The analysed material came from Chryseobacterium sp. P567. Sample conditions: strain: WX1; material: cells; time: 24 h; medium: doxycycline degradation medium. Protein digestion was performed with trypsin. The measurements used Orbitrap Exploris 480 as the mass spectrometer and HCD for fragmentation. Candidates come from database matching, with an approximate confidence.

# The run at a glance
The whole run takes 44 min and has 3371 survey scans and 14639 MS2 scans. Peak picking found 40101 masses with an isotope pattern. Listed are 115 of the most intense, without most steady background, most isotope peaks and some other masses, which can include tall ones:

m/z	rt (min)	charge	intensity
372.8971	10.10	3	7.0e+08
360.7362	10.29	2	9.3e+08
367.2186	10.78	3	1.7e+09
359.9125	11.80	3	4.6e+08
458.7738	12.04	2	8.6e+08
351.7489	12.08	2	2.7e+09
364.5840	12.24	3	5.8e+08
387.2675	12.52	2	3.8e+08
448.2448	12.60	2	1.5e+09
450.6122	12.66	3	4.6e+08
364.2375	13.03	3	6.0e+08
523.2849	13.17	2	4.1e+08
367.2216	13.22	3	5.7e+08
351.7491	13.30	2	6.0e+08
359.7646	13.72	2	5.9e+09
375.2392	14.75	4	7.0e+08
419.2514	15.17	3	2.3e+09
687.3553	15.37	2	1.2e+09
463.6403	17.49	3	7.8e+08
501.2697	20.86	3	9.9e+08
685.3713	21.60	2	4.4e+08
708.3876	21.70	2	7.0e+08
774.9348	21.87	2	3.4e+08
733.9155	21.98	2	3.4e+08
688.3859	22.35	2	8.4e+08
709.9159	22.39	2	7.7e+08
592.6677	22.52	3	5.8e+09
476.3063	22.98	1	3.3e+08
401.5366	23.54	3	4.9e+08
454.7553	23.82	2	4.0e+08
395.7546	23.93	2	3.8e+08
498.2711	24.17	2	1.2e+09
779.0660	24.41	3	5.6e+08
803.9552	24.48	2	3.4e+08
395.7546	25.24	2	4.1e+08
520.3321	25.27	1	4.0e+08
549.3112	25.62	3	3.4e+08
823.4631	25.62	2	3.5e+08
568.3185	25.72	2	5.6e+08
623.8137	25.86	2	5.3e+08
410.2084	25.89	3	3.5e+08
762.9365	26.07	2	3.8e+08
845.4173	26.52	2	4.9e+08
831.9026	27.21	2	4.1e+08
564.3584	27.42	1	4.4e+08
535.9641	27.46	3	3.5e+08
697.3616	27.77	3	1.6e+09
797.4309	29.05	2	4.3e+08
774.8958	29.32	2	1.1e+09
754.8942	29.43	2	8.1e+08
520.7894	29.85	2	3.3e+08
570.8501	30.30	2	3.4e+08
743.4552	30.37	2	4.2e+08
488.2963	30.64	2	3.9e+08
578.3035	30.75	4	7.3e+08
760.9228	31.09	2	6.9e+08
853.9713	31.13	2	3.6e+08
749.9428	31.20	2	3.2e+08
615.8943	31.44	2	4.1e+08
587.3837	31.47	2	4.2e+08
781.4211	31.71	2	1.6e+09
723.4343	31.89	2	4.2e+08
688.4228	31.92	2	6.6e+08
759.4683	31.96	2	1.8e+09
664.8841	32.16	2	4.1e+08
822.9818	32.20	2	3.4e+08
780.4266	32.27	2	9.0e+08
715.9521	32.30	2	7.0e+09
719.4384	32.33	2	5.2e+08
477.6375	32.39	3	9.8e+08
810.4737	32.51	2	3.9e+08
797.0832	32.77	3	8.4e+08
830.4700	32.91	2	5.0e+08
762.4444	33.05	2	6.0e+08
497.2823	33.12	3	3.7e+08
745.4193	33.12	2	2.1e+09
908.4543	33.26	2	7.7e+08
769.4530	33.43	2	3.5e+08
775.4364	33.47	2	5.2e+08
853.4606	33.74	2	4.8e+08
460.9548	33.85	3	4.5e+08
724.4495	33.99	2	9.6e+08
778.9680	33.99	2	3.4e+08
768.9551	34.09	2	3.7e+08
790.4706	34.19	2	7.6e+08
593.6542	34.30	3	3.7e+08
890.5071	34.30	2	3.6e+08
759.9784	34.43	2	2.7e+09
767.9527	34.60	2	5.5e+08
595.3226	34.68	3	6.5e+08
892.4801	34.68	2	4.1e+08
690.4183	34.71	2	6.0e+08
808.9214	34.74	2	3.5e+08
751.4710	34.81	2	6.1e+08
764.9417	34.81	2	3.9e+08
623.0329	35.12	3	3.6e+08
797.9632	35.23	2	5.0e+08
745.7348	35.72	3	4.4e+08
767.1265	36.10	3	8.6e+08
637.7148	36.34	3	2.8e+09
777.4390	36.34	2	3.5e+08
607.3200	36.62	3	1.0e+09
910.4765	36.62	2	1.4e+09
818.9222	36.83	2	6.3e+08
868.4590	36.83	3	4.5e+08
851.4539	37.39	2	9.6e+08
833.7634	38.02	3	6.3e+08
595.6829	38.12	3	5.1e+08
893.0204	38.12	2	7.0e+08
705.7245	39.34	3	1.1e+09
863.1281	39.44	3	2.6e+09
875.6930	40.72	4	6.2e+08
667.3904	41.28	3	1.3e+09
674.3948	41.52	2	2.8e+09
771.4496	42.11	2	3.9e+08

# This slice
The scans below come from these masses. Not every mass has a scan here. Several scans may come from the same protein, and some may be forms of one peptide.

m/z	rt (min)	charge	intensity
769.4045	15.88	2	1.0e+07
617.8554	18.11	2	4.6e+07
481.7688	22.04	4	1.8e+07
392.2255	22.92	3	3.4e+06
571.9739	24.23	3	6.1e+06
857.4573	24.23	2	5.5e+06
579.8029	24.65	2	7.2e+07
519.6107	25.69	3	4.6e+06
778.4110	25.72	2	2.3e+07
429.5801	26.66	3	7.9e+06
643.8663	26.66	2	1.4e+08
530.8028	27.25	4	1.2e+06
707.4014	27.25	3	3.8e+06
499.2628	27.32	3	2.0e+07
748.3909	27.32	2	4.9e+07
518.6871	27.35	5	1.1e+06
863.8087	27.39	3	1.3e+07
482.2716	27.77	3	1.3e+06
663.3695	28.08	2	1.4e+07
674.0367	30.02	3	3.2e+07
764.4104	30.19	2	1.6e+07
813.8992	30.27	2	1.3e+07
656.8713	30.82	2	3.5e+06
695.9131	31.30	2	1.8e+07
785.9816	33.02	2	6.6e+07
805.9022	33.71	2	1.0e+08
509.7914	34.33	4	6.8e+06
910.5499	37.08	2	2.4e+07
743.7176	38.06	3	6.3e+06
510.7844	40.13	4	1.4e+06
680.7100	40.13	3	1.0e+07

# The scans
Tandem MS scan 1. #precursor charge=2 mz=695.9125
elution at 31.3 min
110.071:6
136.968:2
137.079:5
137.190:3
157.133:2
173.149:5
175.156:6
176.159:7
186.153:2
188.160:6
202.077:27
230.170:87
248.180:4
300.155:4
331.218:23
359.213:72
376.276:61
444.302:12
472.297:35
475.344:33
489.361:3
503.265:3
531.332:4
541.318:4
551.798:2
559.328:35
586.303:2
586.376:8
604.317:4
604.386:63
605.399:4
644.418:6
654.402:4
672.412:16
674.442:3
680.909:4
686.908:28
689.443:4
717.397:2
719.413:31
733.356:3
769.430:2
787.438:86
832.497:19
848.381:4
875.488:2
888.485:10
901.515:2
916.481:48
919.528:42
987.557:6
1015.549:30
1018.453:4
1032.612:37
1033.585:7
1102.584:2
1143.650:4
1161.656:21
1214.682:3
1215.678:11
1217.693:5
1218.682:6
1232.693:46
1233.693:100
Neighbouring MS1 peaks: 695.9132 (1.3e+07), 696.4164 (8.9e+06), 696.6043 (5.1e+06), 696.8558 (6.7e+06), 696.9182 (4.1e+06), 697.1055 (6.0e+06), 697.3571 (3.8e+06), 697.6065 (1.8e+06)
Best hit: [TMT6plex]-EISLDEVK[TMT6plex], probability 0.50 or [TMT6plex]-ELSLDEVK[TMT6plex], probability 0.50
I/L variants: identical fragment masses.
From: DNA topoisomerase 1 (topA, A0A411DNY2, Chryseobacterium indologenes)
Matched peaks (best match): 376.276 = y1+, 475.344 = y2+, 604.386 = y3+, 719.413 = y4+, 832.497 = y5+, 919.528 = y6+, 1032.612 = y7+, 359.213 = b1+, 472.297 = b2+, 559.328 = b3+, 672.412 = b4+, 787.438 = b5+, 916.481 = b6+, 1015.549 = b7+, 586.376 = y3-H2O+, 901.515 = y6-H2O+, 541.318 = b3-H2O+, 654.402 = b4-H2O+, 769.430 = b5-H2O+, 331.218 = a1+, 444.302 = a2+, 531.332 = a3+, 644.418 = a4+, 888.485 = a6+, 987.557 = a7+, 686.908 = prec-H2O++, 230.170 = whole tag

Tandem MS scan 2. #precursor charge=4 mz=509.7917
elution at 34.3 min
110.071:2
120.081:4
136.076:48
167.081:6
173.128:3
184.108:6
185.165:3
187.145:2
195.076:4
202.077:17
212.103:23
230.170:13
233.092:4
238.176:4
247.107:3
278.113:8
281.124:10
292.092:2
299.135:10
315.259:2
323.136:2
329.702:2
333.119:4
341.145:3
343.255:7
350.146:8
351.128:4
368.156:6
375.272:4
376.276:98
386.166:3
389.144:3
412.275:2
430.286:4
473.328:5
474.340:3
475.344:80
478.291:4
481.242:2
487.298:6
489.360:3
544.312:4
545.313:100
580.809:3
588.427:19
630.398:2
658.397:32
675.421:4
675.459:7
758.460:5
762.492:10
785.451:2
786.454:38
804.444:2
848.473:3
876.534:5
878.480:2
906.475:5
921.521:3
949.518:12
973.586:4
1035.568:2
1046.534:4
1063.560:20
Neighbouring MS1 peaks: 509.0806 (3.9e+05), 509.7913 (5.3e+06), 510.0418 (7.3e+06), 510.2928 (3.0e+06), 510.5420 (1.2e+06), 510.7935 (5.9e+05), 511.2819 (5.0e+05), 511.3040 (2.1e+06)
Best hit: [TMT6plex]-LSDLQYNPNSSLVK[TMT6plex], probability 0.99
From: Tetratricopeptide repeat protein (EU348_12335, A0A411DNQ3, Chryseobacterium indologenes)
Matched peaks: 376.276 = y1+, 475.344 = y2+, 238.176 = y2++, 588.427 = y3+, 675.459 = y4+, 762.492 = y5+, 876.534 = y6+, 973.586 = y7+, 487.298 = y7++, 343.255 = b1+, 430.286 = b2+, 545.313 = b3+, 658.397 = b4+, 786.454 = b5+, 949.518 = b6+, 1063.560 = b7+, 478.291 = y7-H2O++, 412.275 = b2-H2O+, 1046.534 = b7-NH3+, 315.259 = a1+, 630.398 = a4+, 758.460 = a5+, 921.521 = a6+, 1035.568 = a7+, 184.108 = int NP-CO, 212.103 = int NP, 278.113 = int YN, 281.124 = int PNS-H2O, 299.135 = int PNS, 386.166 = int PNSS, 136.076 = Imm-Y, 230.170 = whole tag

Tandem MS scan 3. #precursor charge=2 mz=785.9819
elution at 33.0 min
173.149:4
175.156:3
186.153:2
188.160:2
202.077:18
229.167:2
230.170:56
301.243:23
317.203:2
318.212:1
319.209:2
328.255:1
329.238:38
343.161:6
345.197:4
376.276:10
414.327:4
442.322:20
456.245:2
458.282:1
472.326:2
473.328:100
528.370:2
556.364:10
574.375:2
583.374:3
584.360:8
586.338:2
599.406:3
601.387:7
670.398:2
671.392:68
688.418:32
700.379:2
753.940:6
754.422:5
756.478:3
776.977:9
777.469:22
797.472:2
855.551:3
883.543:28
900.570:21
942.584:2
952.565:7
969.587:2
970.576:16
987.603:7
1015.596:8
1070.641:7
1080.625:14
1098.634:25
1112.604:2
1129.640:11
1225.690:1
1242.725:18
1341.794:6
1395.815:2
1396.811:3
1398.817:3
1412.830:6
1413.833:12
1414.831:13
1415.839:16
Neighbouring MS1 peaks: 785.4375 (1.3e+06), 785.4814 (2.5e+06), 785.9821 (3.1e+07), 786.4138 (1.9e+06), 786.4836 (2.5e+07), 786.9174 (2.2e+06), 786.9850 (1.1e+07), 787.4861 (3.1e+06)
Best hit: [TMT6plex]-VLNDIVSQPK[TMT6plex], probability 0.99
From: Tetratricopeptide repeat protein (EU348_12335, A0A411DNQ3, Chryseobacterium indologenes)
Matched peaks: 376.276 = y1+, 473.328 = y2+, 601.387 = y3+, 688.418 = y4+, 900.570 = y6+, 1015.596 = y7+, 1129.640 = y8+, 1242.725 = y9+, 329.238 = b1+, 442.322 = b2+, 556.364 = b3+, 671.392 = b4+, 883.543 = b6+, 970.576 = b7+, 1098.634 = b8+, 583.374 = y3-H2O+, 584.360 = y3-NH3+, 1112.604 = y8-NH3+, 1225.690 = y9-NH3+, 952.565 = b7-H2O+, 1080.625 = b8-H2O+, 301.243 = a1+, 414.327 = a2+, 528.370 = a3+, 855.551 = a6+, 942.584 = a7+, 1070.641 = a8+, 776.977 = prec-H2O++, 777.469 = prec-NH3++, 343.161 = int LND, 456.245 = int LNDI, 230.170 = whole tag

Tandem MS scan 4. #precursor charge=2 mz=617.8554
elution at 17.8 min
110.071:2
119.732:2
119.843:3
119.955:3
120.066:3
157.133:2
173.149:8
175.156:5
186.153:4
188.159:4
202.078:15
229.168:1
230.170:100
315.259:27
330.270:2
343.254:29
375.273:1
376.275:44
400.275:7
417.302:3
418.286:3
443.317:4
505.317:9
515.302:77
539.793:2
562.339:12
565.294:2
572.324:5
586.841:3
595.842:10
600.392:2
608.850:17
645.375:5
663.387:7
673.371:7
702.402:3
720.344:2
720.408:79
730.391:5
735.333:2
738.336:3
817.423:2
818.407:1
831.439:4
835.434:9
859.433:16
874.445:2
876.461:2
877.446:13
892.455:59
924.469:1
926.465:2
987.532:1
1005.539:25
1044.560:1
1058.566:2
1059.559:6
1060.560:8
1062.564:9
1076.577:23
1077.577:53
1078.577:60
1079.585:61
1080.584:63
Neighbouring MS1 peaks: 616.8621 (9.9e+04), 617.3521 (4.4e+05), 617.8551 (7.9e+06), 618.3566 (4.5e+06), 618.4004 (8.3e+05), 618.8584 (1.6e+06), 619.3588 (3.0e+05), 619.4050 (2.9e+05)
Best hit: [TMT6plex]-IGN[Deamidated]GTGEK[TMT6plex], probability 0.99
From: Tetratricopeptide repeat protein (EU348_12335, A0A411DNQ3, Chryseobacterium indologenes)
Matched peaks: 376.275 = y1+, 505.317 = y2+, 562.339 = y3+, 663.387 = y4+, 720.408 = y5+, 835.434 = y6+, 892.455 = y7+, 343.254 = b1+, 400.275 = b2+, 515.302 = b3+, 572.324 = b4+, 673.371 = b5+, 730.391 = b6+, 859.433 = b7+, 645.375 = y4-H2O+, 702.402 = y5-H2O+, 817.423 = y6-H2O+, 818.407 = y6-NH3+, 874.445 = y7-H2O+, 315.259 = a1+, 831.439 = a7+, 608.850 = prec-H2O++, 230.170 = whole tag

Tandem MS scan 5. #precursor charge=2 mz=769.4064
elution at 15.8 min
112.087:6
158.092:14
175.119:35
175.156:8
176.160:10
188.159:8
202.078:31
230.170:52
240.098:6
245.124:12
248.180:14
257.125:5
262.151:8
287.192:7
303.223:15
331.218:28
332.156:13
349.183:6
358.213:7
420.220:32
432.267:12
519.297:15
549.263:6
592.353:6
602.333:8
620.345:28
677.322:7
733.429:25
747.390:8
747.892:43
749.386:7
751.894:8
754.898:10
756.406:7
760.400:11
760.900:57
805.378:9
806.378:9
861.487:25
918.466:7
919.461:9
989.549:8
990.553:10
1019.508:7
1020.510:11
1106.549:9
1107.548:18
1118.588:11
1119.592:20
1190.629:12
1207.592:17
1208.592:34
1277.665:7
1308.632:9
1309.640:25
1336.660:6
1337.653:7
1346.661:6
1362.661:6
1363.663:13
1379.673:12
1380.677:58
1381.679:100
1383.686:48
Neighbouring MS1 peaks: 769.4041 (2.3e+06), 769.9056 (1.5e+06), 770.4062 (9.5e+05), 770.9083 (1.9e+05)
Best hit: [TMT6plex]-TTSTLQQEASSR, probability 0.99
From: DNA topoisomerase 1 (topA, A0A411DNY2, Chryseobacterium indologenes)
Matched peaks: 175.119 = y1+, 262.151 = y2+, 349.183 = y3+, 420.220 = y4+, 549.263 = y5+, 677.322 = y6+, 805.378 = y7+, 918.466 = y8+, 1019.508 = y9+, 1106.549 = y10+, 1207.592 = y11+, 331.218 = b1+, 432.267 = b2+, 519.297 = b3+, 620.345 = b4+, 733.429 = b5+, 861.487 = b6+, 989.549 = b7+, 1118.588 = b8+, 158.092 = y1-NH3+, 245.124 = y2-NH3+, 332.156 = y3-NH3+, 602.333 = b4-H2O+, 1346.661 = b11-NH3+, 303.223 = a1+, 592.353 = a4+, 760.400 = prec-H2O++, 257.125 = int QQ, 112.087 = Imm-R-NH3, 230.170 = whole tag

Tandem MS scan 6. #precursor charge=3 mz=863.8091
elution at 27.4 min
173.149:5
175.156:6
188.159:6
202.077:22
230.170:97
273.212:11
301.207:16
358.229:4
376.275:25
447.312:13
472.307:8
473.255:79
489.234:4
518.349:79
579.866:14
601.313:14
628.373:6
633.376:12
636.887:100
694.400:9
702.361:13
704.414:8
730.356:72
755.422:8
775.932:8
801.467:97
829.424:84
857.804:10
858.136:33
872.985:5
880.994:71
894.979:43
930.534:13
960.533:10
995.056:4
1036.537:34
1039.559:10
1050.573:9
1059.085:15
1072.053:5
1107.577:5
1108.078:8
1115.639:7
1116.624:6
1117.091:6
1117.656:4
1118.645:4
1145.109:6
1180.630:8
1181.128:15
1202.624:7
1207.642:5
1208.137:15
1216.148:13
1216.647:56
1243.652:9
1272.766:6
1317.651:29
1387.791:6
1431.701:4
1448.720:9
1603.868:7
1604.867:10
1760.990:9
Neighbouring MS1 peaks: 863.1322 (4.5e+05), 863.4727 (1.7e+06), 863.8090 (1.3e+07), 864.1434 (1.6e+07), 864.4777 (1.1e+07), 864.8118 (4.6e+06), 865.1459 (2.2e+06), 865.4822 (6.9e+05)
Best hit: [TMT6plex]-AGDQEVPLYDNK[TMT6plex]PADAAK[TMT6plex], probability 0.99
From: Cupin-like domain-containing protein (EU348_18805, A0A411DRY3, Chryseobacterium indologenes)
Matched peaks: 376.275 = y1+, 447.312 = y2+, 518.349 = y3+, 633.376 = y4+, 704.414 = y5+, 801.467 = y6+, 579.866 = y7++, 1272.766 = y8+, 636.887 = y8++, 1387.791 = y9+, 694.400 = y9++, 775.932 = y10++, 1760.990 = y12+, 880.994 = y12++, 930.534 = y13++, 995.056 = y14++, 1059.085 = y15++, 1145.109 = y17++, 301.207 = b1+, 358.229 = b2+, 473.255 = b3+, 601.313 = b4+, 730.356 = b5+, 829.424 = b6+, 1039.559 = b8+, 1202.624 = b9+, 1317.651 = b10+, 1431.701 = b11+, 894.979 = b12++, 1036.537 = b15++, 1072.053 = b16++, 1107.577 = b17++, 628.373 = y8-NH3++, 1050.573 = y15-NH3++, 1108.078 = y16-NH3++, 273.212 = a1+, 702.361 = a5+, 857.804 = prec-H2O+++, 858.136 = prec-NH3+++, 472.307 = int NK[TMT6plex], 489.234 = int PLYD, 960.533 = int PLYDNK[TMT6plex], 230.170 = whole tag

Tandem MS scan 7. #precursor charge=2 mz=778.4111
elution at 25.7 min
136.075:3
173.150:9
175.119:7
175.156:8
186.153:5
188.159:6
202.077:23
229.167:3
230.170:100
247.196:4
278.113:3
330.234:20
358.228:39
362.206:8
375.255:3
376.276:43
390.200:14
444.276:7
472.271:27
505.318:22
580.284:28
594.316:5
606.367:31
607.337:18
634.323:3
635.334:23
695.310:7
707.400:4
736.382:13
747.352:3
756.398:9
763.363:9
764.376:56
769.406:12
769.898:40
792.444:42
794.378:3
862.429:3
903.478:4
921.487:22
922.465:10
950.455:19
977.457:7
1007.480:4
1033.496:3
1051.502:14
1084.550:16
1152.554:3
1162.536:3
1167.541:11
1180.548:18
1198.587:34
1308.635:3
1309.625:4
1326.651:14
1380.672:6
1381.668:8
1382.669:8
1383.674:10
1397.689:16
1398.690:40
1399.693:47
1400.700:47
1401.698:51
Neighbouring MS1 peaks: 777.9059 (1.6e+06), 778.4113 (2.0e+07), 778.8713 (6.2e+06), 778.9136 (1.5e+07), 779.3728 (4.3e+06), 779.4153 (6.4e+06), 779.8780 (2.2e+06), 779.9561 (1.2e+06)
Best hit: [TMT6plex]-QNYEWTEK[TMT6plex], probability 0.99
From: Tetratricopeptide repeat protein (EU348_12335, A0A411DNQ3, Chryseobacterium indologenes)
Matched peaks: 376.276 = y1+, 505.318 = y2+, 606.367 = y3+, 792.444 = y4+, 921.487 = y5+, 1084.550 = y6+, 1198.587 = y7+, 358.228 = b1+, 472.271 = b2+, 635.334 = b3+, 764.376 = b4+, 950.455 = b5+, 1051.502 = b6+, 1180.548 = b7+, 903.478 = y5-H2O+, 747.352 = b4-NH3+, 1033.496 = b6-H2O+, 1162.536 = b7-H2O+, 330.234 = a1+, 444.276 = a2+, 607.337 = a3+, 736.382 = a4+, 922.465 = a5+, 1152.554 = a7+, 769.406 = prec-H2O++, 769.898 = prec-NH3++, 278.113 = int NY, 136.075 = Imm-Y, 230.170 = whole tag

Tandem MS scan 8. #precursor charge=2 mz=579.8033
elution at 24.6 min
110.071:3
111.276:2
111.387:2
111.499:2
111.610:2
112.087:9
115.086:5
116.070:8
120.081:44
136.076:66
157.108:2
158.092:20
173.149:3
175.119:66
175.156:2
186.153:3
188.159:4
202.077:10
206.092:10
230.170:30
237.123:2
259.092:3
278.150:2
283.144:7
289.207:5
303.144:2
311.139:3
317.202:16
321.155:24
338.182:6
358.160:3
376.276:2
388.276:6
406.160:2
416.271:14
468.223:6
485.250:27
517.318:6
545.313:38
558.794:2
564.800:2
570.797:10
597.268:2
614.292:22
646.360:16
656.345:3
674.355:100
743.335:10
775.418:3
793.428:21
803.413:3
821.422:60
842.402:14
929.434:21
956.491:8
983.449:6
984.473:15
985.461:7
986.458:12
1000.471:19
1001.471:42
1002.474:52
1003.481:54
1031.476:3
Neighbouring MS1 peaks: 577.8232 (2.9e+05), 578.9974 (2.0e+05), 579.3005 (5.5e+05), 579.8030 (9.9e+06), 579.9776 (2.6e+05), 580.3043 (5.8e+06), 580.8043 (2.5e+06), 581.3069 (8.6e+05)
Best hit: [TMT6plex]-SVEEFYR, probability 0.95
From: Tetratricopeptide repeat protein (EU348_12335, A0A411DNQ3, Chryseobacterium indologenes)
Matched peaks: 175.119 = y1+, 338.182 = y2+, 485.250 = y3+, 614.292 = y4+, 743.335 = y5+, 842.402 = y6+, 317.202 = b1+, 416.271 = b2+, 545.313 = b3+, 674.355 = b4+, 821.422 = b5+, 157.108 = y1-H2O+, 158.092 = y1-NH3+, 321.155 = y2-NH3+, 468.223 = y3-NH3+, 597.268 = y4-NH3+, 656.345 = b4-H2O+, 803.413 = b5-H2O+, 289.207 = a1+, 388.276 = a2+, 517.318 = a3+, 646.360 = a4+, 793.428 = a5+, 570.797 = prec-H2O++, 259.092 = int EE, 283.144 = int FY-CO, 311.139 = int FY, 358.160 = int VEE, 406.160 = int EEF, 112.087 = Imm-R-NH3, 120.081 = Imm-F, 136.076 = Imm-Y, 230.170 = whole tag

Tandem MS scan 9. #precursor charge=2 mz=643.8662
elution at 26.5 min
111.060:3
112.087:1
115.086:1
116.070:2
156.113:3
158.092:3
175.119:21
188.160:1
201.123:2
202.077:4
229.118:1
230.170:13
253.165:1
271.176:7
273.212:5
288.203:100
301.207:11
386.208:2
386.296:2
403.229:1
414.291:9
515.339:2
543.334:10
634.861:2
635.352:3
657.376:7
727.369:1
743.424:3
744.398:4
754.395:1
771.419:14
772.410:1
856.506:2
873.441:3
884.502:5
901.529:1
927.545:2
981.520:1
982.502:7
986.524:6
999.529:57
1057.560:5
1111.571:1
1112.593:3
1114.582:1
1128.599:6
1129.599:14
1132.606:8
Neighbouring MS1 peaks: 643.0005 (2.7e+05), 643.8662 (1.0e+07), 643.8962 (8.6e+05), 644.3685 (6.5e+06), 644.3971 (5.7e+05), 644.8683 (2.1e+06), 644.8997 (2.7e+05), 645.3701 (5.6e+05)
Best hit: [TMT6plex]-ALENNLDIR, probability 0.99
From: Efflux transporter outer membrane subunit (EU348_22150, A0A411DTT7, Chryseobacterium indologenes)
Matched peaks: 175.119 = y1+, 288.203 = y2+, 403.229 = y3+, 744.398 = y6+, 873.441 = y7+, 986.524 = y8+, 301.207 = b1+, 414.291 = b2+, 543.334 = b3+, 657.376 = b4+, 771.419 = b5+, 884.502 = b6+, 999.529 = b7+, 158.092 = y1-NH3+, 271.176 = y2-NH3+, 727.369 = y6-NH3+, 754.395 = b5-NH3+, 981.520 = b7-H2O+, 982.502 = b7-NH3+, 273.212 = a1+, 386.296 = a2+, 515.339 = a3+, 743.424 = a5+, 856.506 = a6+, 634.861 = prec-H2O++, 635.352 = prec-NH3++, 201.123 = int LD-CO, 229.118 = int LD, 112.087 = Imm-R-NH3, 230.170 = whole tag

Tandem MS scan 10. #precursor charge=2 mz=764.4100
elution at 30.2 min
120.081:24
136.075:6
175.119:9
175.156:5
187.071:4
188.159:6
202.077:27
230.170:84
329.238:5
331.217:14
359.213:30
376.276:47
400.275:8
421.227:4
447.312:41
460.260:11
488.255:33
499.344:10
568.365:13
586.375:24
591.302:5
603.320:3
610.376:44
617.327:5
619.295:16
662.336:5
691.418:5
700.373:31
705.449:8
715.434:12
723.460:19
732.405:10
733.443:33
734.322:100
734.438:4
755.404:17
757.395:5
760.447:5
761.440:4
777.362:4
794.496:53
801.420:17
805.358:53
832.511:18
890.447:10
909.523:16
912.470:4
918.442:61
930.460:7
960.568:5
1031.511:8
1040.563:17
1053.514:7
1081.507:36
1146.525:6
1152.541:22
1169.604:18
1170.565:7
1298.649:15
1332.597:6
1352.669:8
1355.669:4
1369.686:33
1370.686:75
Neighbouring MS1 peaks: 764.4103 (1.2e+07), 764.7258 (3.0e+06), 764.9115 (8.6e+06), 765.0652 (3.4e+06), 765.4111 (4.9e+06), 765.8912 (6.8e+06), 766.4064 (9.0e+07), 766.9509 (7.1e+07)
Best hit: [TMT6plex]-EEMDALYAK[TMT6plex], probability 0.99
From: Probable ATP-binding protein YbiT (EG352_17465, A0AAD1DX06, Chryseobacterium indologenes)
Matched peaks: 376.276 = y1+, 447.312 = y2+, 610.376 = y3+, 723.460 = y4+, 794.496 = y5+, 909.523 = y6+, 1040.563 = y7+, 1169.604 = y8+, 359.213 = b1+, 488.255 = b2+, 619.295 = b3+, 734.322 = b4+, 805.358 = b5+, 918.442 = b6+, 1081.507 = b7+, 1152.541 = b8+, 705.449 = y4-H2O+, 331.217 = a1+, 460.260 = a2+, 591.302 = a3+, 777.362 = a5+, 890.447 = a6+, 1053.514 = a7+, 755.404 = prec-H2O++, 187.071 = int DA, 136.075 = Imm-Y, 230.170 = whole tag

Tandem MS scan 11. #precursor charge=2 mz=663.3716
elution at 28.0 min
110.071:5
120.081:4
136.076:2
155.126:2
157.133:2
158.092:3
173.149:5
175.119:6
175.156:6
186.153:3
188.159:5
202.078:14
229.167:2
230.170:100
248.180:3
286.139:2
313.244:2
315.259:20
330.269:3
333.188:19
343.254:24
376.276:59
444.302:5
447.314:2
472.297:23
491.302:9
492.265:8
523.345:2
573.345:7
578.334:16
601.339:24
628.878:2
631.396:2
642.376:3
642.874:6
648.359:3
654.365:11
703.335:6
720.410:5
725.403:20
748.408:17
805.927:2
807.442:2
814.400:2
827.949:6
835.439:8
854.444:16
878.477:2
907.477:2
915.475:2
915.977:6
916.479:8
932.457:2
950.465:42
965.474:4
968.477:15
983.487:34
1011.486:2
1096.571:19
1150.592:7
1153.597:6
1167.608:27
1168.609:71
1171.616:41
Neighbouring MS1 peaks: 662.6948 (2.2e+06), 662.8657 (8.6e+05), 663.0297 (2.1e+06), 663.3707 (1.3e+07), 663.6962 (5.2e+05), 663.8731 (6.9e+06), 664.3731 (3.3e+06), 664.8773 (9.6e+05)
Best hit: [TMT6plex]-IEEFSDK[TMT6plex], probability 0.90
From: Outer membrane protein/protective antigen OMA87 (EU348_00910, A0A411DHC4, Chryseobacterium indologenes)
Matched peaks: 376.276 = y1+, 491.302 = y2+, 578.334 = y3+, 725.403 = y4+, 854.444 = y5+, 983.487 = y6+, 343.254 = b1+, 472.297 = b2+, 601.339 = b3+, 748.408 = b4+, 835.439 = b5+, 950.465 = b6+, 965.474 = y6-H2O+, 932.457 = b6-H2O+, 315.259 = a1+, 444.302 = a2+, 573.345 = a3+, 720.410 = a4+, 807.442 = a5+, 654.365 = prec-H2O++, 120.081 = Imm-F, 230.170 = whole tag

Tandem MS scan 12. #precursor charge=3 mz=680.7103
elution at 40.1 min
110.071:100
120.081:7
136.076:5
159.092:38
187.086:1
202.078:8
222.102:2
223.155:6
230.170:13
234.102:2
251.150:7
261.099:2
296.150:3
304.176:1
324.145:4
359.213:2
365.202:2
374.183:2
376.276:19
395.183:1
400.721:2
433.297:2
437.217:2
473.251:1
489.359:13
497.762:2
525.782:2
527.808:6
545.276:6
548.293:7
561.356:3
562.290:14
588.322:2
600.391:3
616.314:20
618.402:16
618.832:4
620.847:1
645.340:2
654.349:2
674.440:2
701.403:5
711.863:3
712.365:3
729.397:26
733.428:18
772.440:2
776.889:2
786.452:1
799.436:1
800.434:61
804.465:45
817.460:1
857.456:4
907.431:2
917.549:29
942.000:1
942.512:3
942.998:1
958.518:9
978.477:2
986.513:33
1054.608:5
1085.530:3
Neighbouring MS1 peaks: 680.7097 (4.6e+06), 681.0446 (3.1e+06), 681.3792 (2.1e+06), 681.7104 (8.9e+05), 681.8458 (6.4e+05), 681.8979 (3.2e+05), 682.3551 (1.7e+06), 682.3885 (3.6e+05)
Best hit: [TMT6plex]-EGEAIAWHLADELK[TMT6plex], probability 0.99
From: DNA topoisomerase 1 (topA, A0A411DNY2, Chryseobacterium indologenes)
Matched peaks: 376.276 = y1+, 489.359 = y2+, 618.402 = y3+, 733.428 = y4+, 804.465 = y5+, 917.549 = y6+, 1054.608 = y7+, 527.808 = y7++, 620.847 = y8++, 359.213 = b1+, 545.276 = b3+, 616.314 = b4+, 729.397 = b5+, 800.434 = b6+, 986.513 = b7+, 562.290 = b8++, 618.832 = b9++, 654.349 = b10++, 711.863 = b11++, 600.391 = y3-H2O+, 786.452 = y5-H2O+, 645.340 = b10-H2O++, 588.322 = a4+, 701.403 = a5+, 772.440 = a6+, 958.518 = a7+, 223.155 = int HL-CO, 251.150 = int HL, 296.150 = int WH-CO, 324.145 = int WH, 395.183 = int AWH, 437.217 = int HLAD, 110.071 = Imm-H, 159.092 = Imm-W, 230.170 = whole tag, 712.365 = b11++ isotope

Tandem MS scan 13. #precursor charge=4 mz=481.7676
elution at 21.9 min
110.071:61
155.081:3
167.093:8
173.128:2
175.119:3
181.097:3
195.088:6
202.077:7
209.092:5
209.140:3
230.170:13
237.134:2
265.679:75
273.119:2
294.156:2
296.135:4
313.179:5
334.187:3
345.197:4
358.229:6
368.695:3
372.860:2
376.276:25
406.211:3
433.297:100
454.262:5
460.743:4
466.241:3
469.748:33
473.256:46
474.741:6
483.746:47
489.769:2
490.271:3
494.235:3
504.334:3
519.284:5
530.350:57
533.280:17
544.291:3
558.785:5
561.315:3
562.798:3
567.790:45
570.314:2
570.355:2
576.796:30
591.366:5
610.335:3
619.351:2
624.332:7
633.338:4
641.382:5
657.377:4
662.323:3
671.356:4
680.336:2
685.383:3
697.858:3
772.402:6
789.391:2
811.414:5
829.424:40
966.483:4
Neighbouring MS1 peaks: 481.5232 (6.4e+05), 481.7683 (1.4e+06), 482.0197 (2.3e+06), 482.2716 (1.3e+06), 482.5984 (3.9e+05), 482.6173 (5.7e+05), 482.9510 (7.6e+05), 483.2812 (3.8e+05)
Best hit: [TMT6plex]-QDPTTGHVSLEPGK[TMT6plex], probability 0.99
From: Probable ATP-binding protein YbiT (EG352_17465, A0AAD1DX06, Chryseobacterium indologenes)
Matched peaks: 376.276 = y1+, 433.297 = y2+, 530.350 = y3+, 265.679 = y3++, 358.229 = b1+, 473.256 = b2+, 570.314 = b3+, 671.356 = b4+, 772.402 = b5+, 829.424 = b6+, 966.483 = b7+, 483.746 = b7++, 533.280 = b8++, 576.796 = b9++, 633.338 = b10++, 697.858 = b11++, 641.382 = y4-H2O+, 811.414 = b6-H2O+, 474.741 = b7-H2O++, 567.790 = b9-H2O++, 624.332 = b10-H2O++, 155.081 = int PG, 167.093 = int GH-CO, 195.088 = int GH, 209.140 = int HV-CO, 237.134 = int HV, 294.156 = int GHV, 296.135 = int TGH, 494.235 = int PTTGH, 110.071 = Imm-H, 230.170 = whole tag

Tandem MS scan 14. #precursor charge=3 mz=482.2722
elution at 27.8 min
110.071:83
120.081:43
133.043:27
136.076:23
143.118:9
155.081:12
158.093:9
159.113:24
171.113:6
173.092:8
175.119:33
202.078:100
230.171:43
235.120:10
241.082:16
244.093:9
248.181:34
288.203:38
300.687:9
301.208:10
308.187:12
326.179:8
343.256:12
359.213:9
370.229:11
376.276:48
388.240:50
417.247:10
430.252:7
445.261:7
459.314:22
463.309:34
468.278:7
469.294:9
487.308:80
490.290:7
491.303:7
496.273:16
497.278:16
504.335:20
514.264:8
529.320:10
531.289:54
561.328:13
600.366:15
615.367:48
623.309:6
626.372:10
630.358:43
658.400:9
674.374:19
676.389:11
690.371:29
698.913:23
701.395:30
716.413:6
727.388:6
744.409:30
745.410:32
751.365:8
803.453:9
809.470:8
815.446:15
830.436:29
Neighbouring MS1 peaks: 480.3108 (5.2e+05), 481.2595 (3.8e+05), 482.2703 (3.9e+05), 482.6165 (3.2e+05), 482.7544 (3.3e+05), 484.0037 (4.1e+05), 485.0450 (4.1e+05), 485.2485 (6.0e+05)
Best hit: [TMT6plex]-ASVQEAVNEIR, probability 0.99
From: AI-2E family transporter (EU348_13345, A0A411DP33, Chryseobacterium indologenes)
Matched peaks: 175.119 = y1+, 288.203 = y2+, 417.247 = y3+, 531.289 = y4+, 630.358 = y5+, 701.395 = y6+, 830.436 = y7+, 301.208 = b1+, 388.240 = b2+, 487.308 = b3+, 615.367 = b4+, 744.409 = b5+, 815.446 = b6+, 158.093 = y1-NH3+, 514.264 = y4-NH3+, 370.229 = b2-H2O+, 469.294 = b3-H2O+, 727.388 = b5-NH3+, 459.314 = a3+, 716.413 = a5+, 230.171 = whole tag

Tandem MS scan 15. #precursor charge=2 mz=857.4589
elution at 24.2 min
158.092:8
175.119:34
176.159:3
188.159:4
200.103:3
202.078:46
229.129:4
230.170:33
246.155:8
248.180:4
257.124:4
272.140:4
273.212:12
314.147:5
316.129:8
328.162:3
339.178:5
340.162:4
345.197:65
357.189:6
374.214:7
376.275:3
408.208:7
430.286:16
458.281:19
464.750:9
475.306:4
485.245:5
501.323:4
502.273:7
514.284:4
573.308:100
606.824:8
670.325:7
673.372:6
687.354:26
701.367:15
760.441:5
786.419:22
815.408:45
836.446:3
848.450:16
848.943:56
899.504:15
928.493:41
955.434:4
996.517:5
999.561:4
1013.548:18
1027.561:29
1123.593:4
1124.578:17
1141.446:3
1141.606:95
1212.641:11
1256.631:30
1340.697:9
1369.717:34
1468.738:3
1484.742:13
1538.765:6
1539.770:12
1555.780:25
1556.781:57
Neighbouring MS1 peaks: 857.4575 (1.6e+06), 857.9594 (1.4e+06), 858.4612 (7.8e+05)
Best hit: [TMT6plex]-DIDQNLVNAQQAR, probability 0.99
From: DNA topoisomerase 1 (topA, A0A411DNY2, Chryseobacterium indologenes)
Matched peaks: 175.119 = y1+, 246.155 = y2+, 374.214 = y3+, 502.273 = y4+, 687.354 = y6+, 786.419 = y7+, 899.504 = y8+, 1013.548 = y9+, 1256.631 = y11+, 1369.717 = y12+, 345.197 = b1+, 458.281 = b2+, 573.308 = b3+, 701.367 = b4+, 815.408 = b5+, 928.493 = b6+, 1027.561 = b7+, 1141.606 = b8+, 1212.641 = b9+, 1340.697 = b10+, 158.092 = y1-NH3+, 229.129 = y2-NH3+, 357.189 = y3-NH3+, 485.245 = y4-NH3+, 670.325 = y6-NH3+, 996.517 = y9-NH3+, 1123.593 = b8-H2O+, 1124.578 = b8-NH3+, 430.286 = a2+, 673.372 = a4+, 999.561 = a7+, 848.450 = prec-H2O++, 848.943 = prec-NH3++, 200.103 = int AQ, 257.124 = int QQ, 314.147 = int NAQ, 328.162 = int AQQ, 230.170 = whole tag

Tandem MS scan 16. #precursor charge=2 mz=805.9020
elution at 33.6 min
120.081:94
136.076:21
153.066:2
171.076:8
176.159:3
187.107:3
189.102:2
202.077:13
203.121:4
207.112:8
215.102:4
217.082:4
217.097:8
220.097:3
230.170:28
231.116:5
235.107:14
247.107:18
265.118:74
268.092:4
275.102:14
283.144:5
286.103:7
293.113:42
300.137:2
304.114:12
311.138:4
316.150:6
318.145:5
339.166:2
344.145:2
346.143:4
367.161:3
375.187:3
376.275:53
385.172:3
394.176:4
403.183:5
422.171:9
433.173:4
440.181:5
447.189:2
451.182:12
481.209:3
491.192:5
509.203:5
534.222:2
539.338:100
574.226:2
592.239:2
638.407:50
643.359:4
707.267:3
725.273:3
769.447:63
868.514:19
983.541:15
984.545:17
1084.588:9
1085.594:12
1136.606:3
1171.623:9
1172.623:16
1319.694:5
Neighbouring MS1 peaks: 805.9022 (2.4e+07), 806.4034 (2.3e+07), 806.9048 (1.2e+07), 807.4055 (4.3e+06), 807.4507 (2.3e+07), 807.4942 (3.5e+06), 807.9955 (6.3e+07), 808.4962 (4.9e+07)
Best hit: EYFSTDVMVYK[TMT6plex], probability 0.99
From: Small ribosomal subunit protein uS9 (rpsI, A0A411DHU6, Chryseobacterium indologenes)
Matched peaks: 376.275 = y1+, 539.338 = y2+, 638.407 = y3+, 769.447 = y4+, 868.514 = y5+, 983.541 = y6+, 1084.588 = y7+, 1171.623 = y8+, 293.113 = b2+, 440.181 = b3+, 275.102 = b2-H2O+, 422.171 = b3-H2O+, 509.203 = b4-H2O+, 725.273 = b6-H2O+, 265.118 = a2+, 187.107 = int DV-CO, 203.121 = int VM-CO, 207.112 = int FS-CO, 215.102 = int DV, 217.082 = int TD, 217.097 = int FS-H2O, 231.116 = int VM, 235.107 = int FS, 283.144 = int YF-CO, 286.103 = int STD-H2O, 304.114 = int STD, 311.138 = int YF, 316.150 = int TDV, 346.143 = int DVM, 394.176 = int MVY, 403.183 = int STDV, 447.189 = int TDVM, 451.182 = int FSTD, 120.081 = Imm-F, 136.076 = Imm-Y, 230.170 = whole tag, 984.545 = y6+ isotope

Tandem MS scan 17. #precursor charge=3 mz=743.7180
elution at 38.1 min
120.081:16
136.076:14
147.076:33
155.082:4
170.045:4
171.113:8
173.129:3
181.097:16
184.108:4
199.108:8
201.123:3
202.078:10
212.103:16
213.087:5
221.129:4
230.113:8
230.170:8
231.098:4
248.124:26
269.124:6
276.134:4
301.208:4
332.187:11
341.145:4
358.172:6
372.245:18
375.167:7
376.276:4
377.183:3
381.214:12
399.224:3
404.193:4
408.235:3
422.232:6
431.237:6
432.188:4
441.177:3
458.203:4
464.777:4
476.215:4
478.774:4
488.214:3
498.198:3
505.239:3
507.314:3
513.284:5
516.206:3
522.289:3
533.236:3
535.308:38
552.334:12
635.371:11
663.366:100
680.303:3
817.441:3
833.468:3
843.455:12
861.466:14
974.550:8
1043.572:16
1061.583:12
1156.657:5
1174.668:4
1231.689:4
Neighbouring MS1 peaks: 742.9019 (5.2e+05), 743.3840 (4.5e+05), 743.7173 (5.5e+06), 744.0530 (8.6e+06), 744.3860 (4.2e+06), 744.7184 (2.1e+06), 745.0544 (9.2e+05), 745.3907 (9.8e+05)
Best hit: [TMT6plex]-AAYQPTLSIGPNYTFQTQ, probability 0.99
From: Efflux transporter outer membrane subunit (EU348_22150, A0A411DTT7, Chryseobacterium indologenes)
Matched peaks: 147.076 = y1+, 248.124 = y2+, 301.208 = b1+, 372.245 = b2+, 535.308 = b3+, 663.366 = b4+, 861.466 = b6+, 974.550 = b7+, 1061.583 = b8+, 1174.668 = b9+, 1231.689 = b10+, 230.113 = y2-H2O+, 231.098 = y2-NH3+, 358.172 = y3-H2O+, 505.239 = y4-H2O+, 843.455 = b6-H2O+, 1043.572 = b8-H2O+, 1156.657 = b9-H2O+, 507.314 = a3+, 635.371 = a4+, 833.468 = a6+, 155.082 = int GP, 171.113 = int IG, 173.129 = int LS-CO, 181.097 = int PT-H2O, 184.108 = int PN-CO, 199.108 = int PT, 201.123 = int LS, 212.103 = int PN, 269.124 = int GPN, 276.134 = int FQ, 375.167 = int PNY, 377.183 = int TFQ, 399.224 = int PTLS, 432.188 = int GPNY, 476.215 = int PNYT, 120.081 = Imm-F, 136.076 = Imm-Y, 230.170 = whole tag

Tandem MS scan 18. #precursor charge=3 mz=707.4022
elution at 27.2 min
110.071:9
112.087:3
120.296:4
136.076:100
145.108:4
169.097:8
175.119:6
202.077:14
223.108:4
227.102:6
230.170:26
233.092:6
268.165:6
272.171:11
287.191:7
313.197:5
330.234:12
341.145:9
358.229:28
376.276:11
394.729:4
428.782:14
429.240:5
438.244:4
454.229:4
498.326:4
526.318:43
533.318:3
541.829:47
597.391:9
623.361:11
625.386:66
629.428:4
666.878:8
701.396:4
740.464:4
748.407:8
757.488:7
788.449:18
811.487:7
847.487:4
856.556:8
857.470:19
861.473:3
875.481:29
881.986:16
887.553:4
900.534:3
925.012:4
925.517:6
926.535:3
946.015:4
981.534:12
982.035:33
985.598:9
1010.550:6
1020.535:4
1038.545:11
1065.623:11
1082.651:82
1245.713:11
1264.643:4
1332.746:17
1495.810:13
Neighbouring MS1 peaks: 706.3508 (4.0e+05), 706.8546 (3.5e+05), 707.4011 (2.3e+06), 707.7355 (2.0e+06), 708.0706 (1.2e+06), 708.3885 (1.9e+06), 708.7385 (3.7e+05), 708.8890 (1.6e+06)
Best hit: [TMT6plex]-GAPAVYSYPEVQK[TMT6plex]PR, probability 0.99
From: NADH-quinone oxidoreductase subunit I (nuoI, A0A1Z3W833, Chryseobacterium indologenes)
Matched peaks: 175.119 = y1+, 272.171 = y2+, 629.428 = y3+, 757.488 = y4+, 856.556 = y5+, 428.782 = y5++, 985.598 = y6+, 1082.651 = y7+, 541.829 = y7++, 1245.713 = y8+, 623.361 = y8++, 1332.746 = y9+, 666.878 = y9++, 1495.810 = y10+, 748.407 = y10++, 881.986 = y13++, 287.191 = b1+, 358.229 = b2+, 526.318 = b4+, 625.386 = b5+, 788.449 = b6+, 875.481 = b7+, 1038.545 = b8+, 1264.643 = b10+, 925.012 = b13++, 740.464 = y4-NH3+, 1065.623 = y7-NH3+, 533.318 = y7-NH3++, 857.470 = b7-H2O+, 1020.535 = b8-H2O+, 330.234 = a2+, 498.326 = a4+, 597.391 = a5+, 847.487 = a7+, 1010.550 = a8+, 701.396 = prec-H2O+++, 169.097 = int AP, 227.102 = int PE, 268.165 = int PAV, 454.229 = int PEVQ, 811.487 = int PEVQK[TMT6plex], 112.087 = Imm-R-NH3, 136.076 = Imm-Y, 230.170 = whole tag, 925.517 = b13++ isotope

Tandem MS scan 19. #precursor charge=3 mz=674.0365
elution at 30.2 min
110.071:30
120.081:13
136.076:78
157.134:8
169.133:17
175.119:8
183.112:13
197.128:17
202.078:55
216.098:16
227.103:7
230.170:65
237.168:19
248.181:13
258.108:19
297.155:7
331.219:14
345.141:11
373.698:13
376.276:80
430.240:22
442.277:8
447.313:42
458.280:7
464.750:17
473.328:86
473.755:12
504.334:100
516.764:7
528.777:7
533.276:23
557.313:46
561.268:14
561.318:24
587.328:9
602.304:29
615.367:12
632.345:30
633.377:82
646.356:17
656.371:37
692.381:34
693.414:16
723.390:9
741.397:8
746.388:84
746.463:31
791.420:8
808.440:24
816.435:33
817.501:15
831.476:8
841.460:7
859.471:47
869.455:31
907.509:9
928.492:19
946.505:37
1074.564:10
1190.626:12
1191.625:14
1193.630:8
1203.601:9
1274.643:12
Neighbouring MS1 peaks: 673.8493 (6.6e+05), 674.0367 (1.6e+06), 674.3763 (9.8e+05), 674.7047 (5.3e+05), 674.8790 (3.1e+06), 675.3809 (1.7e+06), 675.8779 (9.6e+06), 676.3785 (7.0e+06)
Best hit: [TMT6plex]-TDSVNLSQEAIEGAK[TMT6plex], probability 0.99
From: DNA topoisomerase 1 (topA, A0A411DNY2, Chryseobacterium indologenes)
Matched peaks: 376.276 = y1+, 447.313 = y2+, 504.334 = y3+, 633.377 = y4+, 746.463 = y5+, 817.501 = y6+, 331.219 = b1+, 533.276 = b3+, 632.345 = b4+, 746.388 = b5+, 859.471 = b6+, 946.505 = b7+, 1074.564 = b8+, 1203.601 = b9+, 1274.643 = b10+, 615.367 = y4-H2O+, 841.460 = b6-H2O+, 928.492 = b7-H2O+, 831.476 = a6+, 216.098 = int SQ, 258.108 = int QE, 345.141 = int SQE, 230.170 = whole tag

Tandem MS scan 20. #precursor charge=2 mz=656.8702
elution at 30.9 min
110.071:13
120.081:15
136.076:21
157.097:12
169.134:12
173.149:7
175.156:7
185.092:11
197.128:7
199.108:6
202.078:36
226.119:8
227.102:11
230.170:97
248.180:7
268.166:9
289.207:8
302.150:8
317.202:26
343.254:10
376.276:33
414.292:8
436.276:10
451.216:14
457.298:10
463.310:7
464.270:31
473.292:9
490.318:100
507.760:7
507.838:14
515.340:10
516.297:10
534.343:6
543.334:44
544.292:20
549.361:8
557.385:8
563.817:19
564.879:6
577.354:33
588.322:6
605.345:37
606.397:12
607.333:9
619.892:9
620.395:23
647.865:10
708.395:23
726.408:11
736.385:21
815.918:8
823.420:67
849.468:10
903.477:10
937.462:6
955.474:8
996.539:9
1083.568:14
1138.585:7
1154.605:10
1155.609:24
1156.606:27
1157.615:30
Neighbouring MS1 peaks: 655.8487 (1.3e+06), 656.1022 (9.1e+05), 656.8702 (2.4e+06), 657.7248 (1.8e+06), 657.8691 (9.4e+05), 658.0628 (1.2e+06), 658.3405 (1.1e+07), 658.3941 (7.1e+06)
Best hit: [TMT6plex]-SFLMN[Deamidated]NK[TMT6plex], probability 0.99
From: Tetratricopeptide repeat protein (EU348_12335, A0A411DNQ3, Chryseobacterium indologenes)
Matched peaks: 376.276 = y1+, 490.318 = y2+, 605.345 = y3+, 736.385 = y4+, 849.468 = y5+, 996.539 = y6+, 317.202 = b1+, 464.270 = b2+, 577.354 = b3+, 708.395 = b4+, 823.420 = b5+, 937.462 = b6+, 473.292 = y2-NH3+, 588.322 = y3-NH3+, 289.207 = a1+, 436.276 = a2+, 549.361 = a3+, 647.865 = prec-H2O++, 120.081 = Imm-F, 230.170 = whole tag

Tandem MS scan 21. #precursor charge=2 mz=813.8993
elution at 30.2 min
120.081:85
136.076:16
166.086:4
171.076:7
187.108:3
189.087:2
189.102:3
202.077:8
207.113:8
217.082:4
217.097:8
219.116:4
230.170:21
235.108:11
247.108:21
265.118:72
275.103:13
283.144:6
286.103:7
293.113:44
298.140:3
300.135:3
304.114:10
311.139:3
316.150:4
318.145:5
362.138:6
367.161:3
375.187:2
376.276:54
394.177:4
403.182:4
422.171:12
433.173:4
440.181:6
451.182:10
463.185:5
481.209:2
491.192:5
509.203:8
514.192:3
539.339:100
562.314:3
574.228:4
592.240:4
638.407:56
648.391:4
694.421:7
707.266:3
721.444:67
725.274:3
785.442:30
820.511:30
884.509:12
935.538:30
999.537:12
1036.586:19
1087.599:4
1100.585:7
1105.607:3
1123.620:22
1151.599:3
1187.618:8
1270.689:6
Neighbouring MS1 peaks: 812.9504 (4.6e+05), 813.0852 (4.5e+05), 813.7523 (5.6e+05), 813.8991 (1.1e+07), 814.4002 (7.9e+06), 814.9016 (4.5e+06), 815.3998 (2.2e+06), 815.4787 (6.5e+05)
Compared with scan 16, this peptide measures about 15.99 Da heavier. The peaks in common include scan 16's b2+, b3+, y1+, y2+ and y3+. Moved by the same mass: scan 16's y4+ to 785.442, y5+ to 884.509, y6+ to 999.537, y7+ to 1100.585, y8+ to 1187.618.
Best hit: EYFSTDVM[Oxidation]VYK[TMT6plex], probability 0.99
From: Small ribosomal subunit protein uS9 (rpsI, A0A411DHU6, Chryseobacterium indologenes)
Matched peaks: 376.276 = y1+, 539.339 = y2+, 638.407 = y3+, 785.442 = y4+, 884.509 = y5+, 999.537 = y6+, 1100.585 = y7+, 1187.618 = y8+, 293.113 = b2+, 440.181 = b3+, 721.444 = y4-CH4SO+, 820.511 = y5-CH4SO+, 935.538 = y6-CH4SO+, 1036.586 = y7-CH4SO+, 1123.620 = y8-CH4SO+, 1270.689 = y9-CH4SO+, 275.103 = b2-H2O+, 422.171 = b3-H2O+, 509.203 = b4-H2O+, 725.274 = b6-H2O+, 265.118 = a2+, 171.076 = int ST-H2O, 189.087 = int ST, 207.113 = int FS-CO, 217.082 = int TD, 217.097 = int FS-H2O, 235.108 = int FS, 283.144 = int YF-CO, 286.103 = int STD-H2O, 298.140 = int TDV-H2O, 304.114 = int STD, 311.139 = int YF, 316.150 = int TDV, 362.138 = int DVM[Oxidation], 403.182 = int STDV, 451.182 = int FSTD, 463.185 = int TDVM[Oxidation], 120.081 = Imm-F, 136.076 = Imm-Y, 230.170 = whole tag

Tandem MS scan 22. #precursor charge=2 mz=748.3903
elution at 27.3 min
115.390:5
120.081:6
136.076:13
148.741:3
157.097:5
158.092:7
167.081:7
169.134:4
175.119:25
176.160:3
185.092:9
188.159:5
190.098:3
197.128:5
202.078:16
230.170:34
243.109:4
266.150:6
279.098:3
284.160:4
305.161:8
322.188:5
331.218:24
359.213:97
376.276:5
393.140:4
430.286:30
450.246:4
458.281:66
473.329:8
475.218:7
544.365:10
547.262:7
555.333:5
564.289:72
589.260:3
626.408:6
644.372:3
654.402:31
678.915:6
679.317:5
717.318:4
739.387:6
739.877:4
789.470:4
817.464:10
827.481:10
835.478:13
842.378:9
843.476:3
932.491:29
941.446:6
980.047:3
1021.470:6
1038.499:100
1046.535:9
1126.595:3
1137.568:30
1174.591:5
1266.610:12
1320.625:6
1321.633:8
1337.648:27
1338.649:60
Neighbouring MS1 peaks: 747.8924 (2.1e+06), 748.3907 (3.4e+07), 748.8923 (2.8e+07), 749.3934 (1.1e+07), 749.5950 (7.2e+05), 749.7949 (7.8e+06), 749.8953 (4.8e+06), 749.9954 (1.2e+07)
Best hit: [TMT6plex]-EVPVYDNQFR, probability 0.99
From: Amino acid transporter (AOB46_16280, A0A0N0ZWR3, Chryseobacterium indologenes)
Matched peaks: 175.119 = y1+, 322.188 = y2+, 450.246 = y3+, 564.289 = y4+, 679.317 = y5+, 842.378 = y6+, 941.446 = y7+, 1038.499 = y8+, 1137.568 = y9+, 359.213 = b1+, 458.281 = b2+, 555.333 = b3+, 654.402 = b4+, 817.464 = b5+, 932.491 = b6+, 1046.535 = b7+, 1174.591 = b8+, 158.092 = y1-NH3+, 305.161 = y2-NH3+, 547.262 = y4-NH3+, 1021.470 = y8-NH3+, 331.218 = a1+, 430.286 = a2+, 626.408 = a4+, 789.470 = a5+, 739.387 = prec-H2O++, 739.877 = prec-NH3++, 169.134 = int VP-CO, 197.128 = int VP, 243.109 = int NQ, 279.098 = int YD, 393.140 = int YDN, 475.218 = int PVYD, 589.260 = int PVYDN, 717.318 = int PVYDNQ, 120.081 = Imm-F, 136.076 = Imm-Y, 230.170 = whole tag

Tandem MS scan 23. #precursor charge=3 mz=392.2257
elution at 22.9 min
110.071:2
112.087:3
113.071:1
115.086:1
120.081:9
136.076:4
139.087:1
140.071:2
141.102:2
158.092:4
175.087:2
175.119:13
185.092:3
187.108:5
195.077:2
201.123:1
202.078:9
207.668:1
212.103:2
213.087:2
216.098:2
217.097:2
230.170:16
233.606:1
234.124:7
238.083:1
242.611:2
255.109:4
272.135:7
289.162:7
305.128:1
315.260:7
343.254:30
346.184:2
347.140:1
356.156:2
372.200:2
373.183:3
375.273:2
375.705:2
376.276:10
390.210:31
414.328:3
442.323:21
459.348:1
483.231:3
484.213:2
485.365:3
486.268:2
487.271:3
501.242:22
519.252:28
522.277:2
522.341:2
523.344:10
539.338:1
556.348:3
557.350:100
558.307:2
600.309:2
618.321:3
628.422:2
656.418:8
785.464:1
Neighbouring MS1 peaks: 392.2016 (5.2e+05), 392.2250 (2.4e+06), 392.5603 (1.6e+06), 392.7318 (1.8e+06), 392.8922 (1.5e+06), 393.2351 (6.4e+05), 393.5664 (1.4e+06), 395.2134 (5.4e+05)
Best hit: [TMT6plex]-LVDVETNR, probability 0.99
From: NADH-quinone oxidoreductase subunit I (nuoI, A0A1Z3W833, Chryseobacterium indologenes)
Matched peaks: 175.119 = y1+, 289.162 = y2+, 390.210 = y3+, 519.252 = y4+, 618.321 = y5+, 343.254 = b1+, 442.323 = b2+, 557.350 = b3+, 656.418 = b4+, 785.464 = b5+, 158.092 = y1-NH3+, 272.135 = y2-NH3+, 372.200 = y3-H2O+, 373.183 = y3-NH3+, 501.242 = y4-H2O+, 600.309 = y5-H2O+, 539.338 = b3-H2O+, 315.260 = a1+, 414.328 = a2+, 628.422 = a4+, 216.098 = int TN, 112.087 = Imm-R-NH3, 230.170 = whole tag

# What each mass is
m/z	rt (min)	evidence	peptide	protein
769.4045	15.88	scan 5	[TMT6plex]-TTSTLQQEASSR	topA
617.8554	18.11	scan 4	[TMT6plex]-IGN[Deamidated]GTGEK[TMT6plex]	Tetratricopeptide repeat protein (A0A411DNQ3)
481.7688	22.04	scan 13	[TMT6plex]-QDPTTGHVSLEPGK[TMT6plex]	Probable ATP-binding protein YbiT (A0AAD1DX06)
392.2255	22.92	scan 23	[TMT6plex]-LVDVETNR	nuoI
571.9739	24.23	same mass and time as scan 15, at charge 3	[TMT6plex]-DIDQNLVNAQQAR	topA
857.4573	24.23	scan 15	[TMT6plex]-DIDQNLVNAQQAR	topA
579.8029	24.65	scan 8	[TMT6plex]-SVEEFYR	Tetratricopeptide repeat protein (A0A411DNQ3)
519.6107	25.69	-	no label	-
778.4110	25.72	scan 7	[TMT6plex]-QNYEWTEK[TMT6plex]	Tetratricopeptide repeat protein (A0A411DNQ3)
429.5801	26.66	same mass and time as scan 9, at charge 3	[TMT6plex]-ALENNLDIR	Efflux transporter outer membrane subunit (A0A411DTT7)
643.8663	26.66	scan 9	[TMT6plex]-ALENNLDIR	Efflux transporter outer membrane subunit (A0A411DTT7)
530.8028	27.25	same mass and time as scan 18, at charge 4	[TMT6plex]-GAPAVYSYPEVQK[TMT6plex]PR	nuoI
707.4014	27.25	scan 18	[TMT6plex]-GAPAVYSYPEVQK[TMT6plex]PR	nuoI
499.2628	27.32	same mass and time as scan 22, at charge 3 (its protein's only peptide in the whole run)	[TMT6plex]-EVPVYDNQFR	Amino acid transporter (A0A0N0ZWR3) (rests on one peptide)
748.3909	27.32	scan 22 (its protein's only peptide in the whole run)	[TMT6plex]-EVPVYDNQFR	Amino acid transporter (A0A0N0ZWR3) (rests on one peptide)
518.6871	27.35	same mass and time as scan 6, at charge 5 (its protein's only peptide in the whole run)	[TMT6plex]-AGDQEVPLYDNK[TMT6plex]PADAAK[TMT6plex]	Cupin-like domain-containing protein (A0A411DRY3) (rests on one peptide)
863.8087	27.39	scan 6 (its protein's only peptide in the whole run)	[TMT6plex]-AGDQEVPLYDNK[TMT6plex]PADAAK[TMT6plex]	Cupin-like domain-containing protein (A0A411DRY3) (rests on one peptide)
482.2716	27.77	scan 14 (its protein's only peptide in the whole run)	[TMT6plex]-ASVQEAVNEIR	AI-2E family transporter (A0A411DP33) (rests on one peptide)
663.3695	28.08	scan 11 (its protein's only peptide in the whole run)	[TMT6plex]-IEEFSDK[TMT6plex]	Outer membrane protein/protective antigen OMA87 (A0A411DHC4) (rests on one peptide)
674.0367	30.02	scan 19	[TMT6plex]-TDSVNLSQEAIEGAK[TMT6plex]	topA
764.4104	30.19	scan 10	[TMT6plex]-EEMDALYAK[TMT6plex]	Probable ATP-binding protein YbiT (A0AAD1DX06)
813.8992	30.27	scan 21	EYFSTDVM[Oxidation]VYK[TMT6plex]	rpsI
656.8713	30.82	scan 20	[TMT6plex]-SFLMN[Deamidated]NK[TMT6plex]	Tetratricopeptide repeat protein (A0A411DNQ3)
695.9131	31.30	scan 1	[TMT6plex]-EISLDEVK[TMT6plex] (I or L uncertain)	topA
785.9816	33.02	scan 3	[TMT6plex]-VLNDIVSQPK[TMT6plex]	Tetratricopeptide repeat protein (A0A411DNQ3)
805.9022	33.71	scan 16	EYFSTDVMVYK[TMT6plex]	rpsI
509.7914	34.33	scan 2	[TMT6plex]-LSDLQYNPNSSLVK[TMT6plex]	Tetratricopeptide repeat protein (A0A411DNQ3)
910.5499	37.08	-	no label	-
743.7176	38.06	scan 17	[TMT6plex]-AAYQPTLSIGPNYTFQTQ	Efflux transporter outer membrane subunit (A0A411DTT7)
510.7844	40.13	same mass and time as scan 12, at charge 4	[TMT6plex]-EGEAIAWHLADELK[TMT6plex]	topA
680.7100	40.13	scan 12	[TMT6plex]-EGEAIAWHLADELK[TMT6plex]	topA

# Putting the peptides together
- Scans 1, 5, 12, 15 and 19: 5 peptides of DNA topoisomerase 1 (topA, A0A411DNY2, Chryseobacterium indologenes). These scans cover residues 85-98, 126-138, 249-260, 286-300 and 807-814 of its 858 residues.
- Scans 2, 3, 4, 7, 8 and 20: 6 peptides of Tetratricopeptide repeat protein (EU348_12335, A0A411DNQ3, Chryseobacterium indologenes). These scans cover residues 493-502, 564-591, 650-657 and 729-736 of its 906 residues.
- Scans 9 and 17: 2 peptides of Efflux transporter outer membrane subunit (EU348_22150, A0A411DTT7, Chryseobacterium indologenes). These scans cover residues 75-83 and 101-118 of its 471 residues.
- Scans 10 and 13: 2 peptides of Probable ATP-binding protein YbiT (EG352_17465, A0AAD1DX06, Chryseobacterium indologenes). These scans cover residues 51-64 and 97-105 of its 540 residues.
- Scans 18 and 23: 2 peptides of NADH-quinone oxidoreductase subunit I (nuoI, A0A1Z3W833, Chryseobacterium indologenes). These scans cover residues 44-58 and 145-152 of its 185 residues.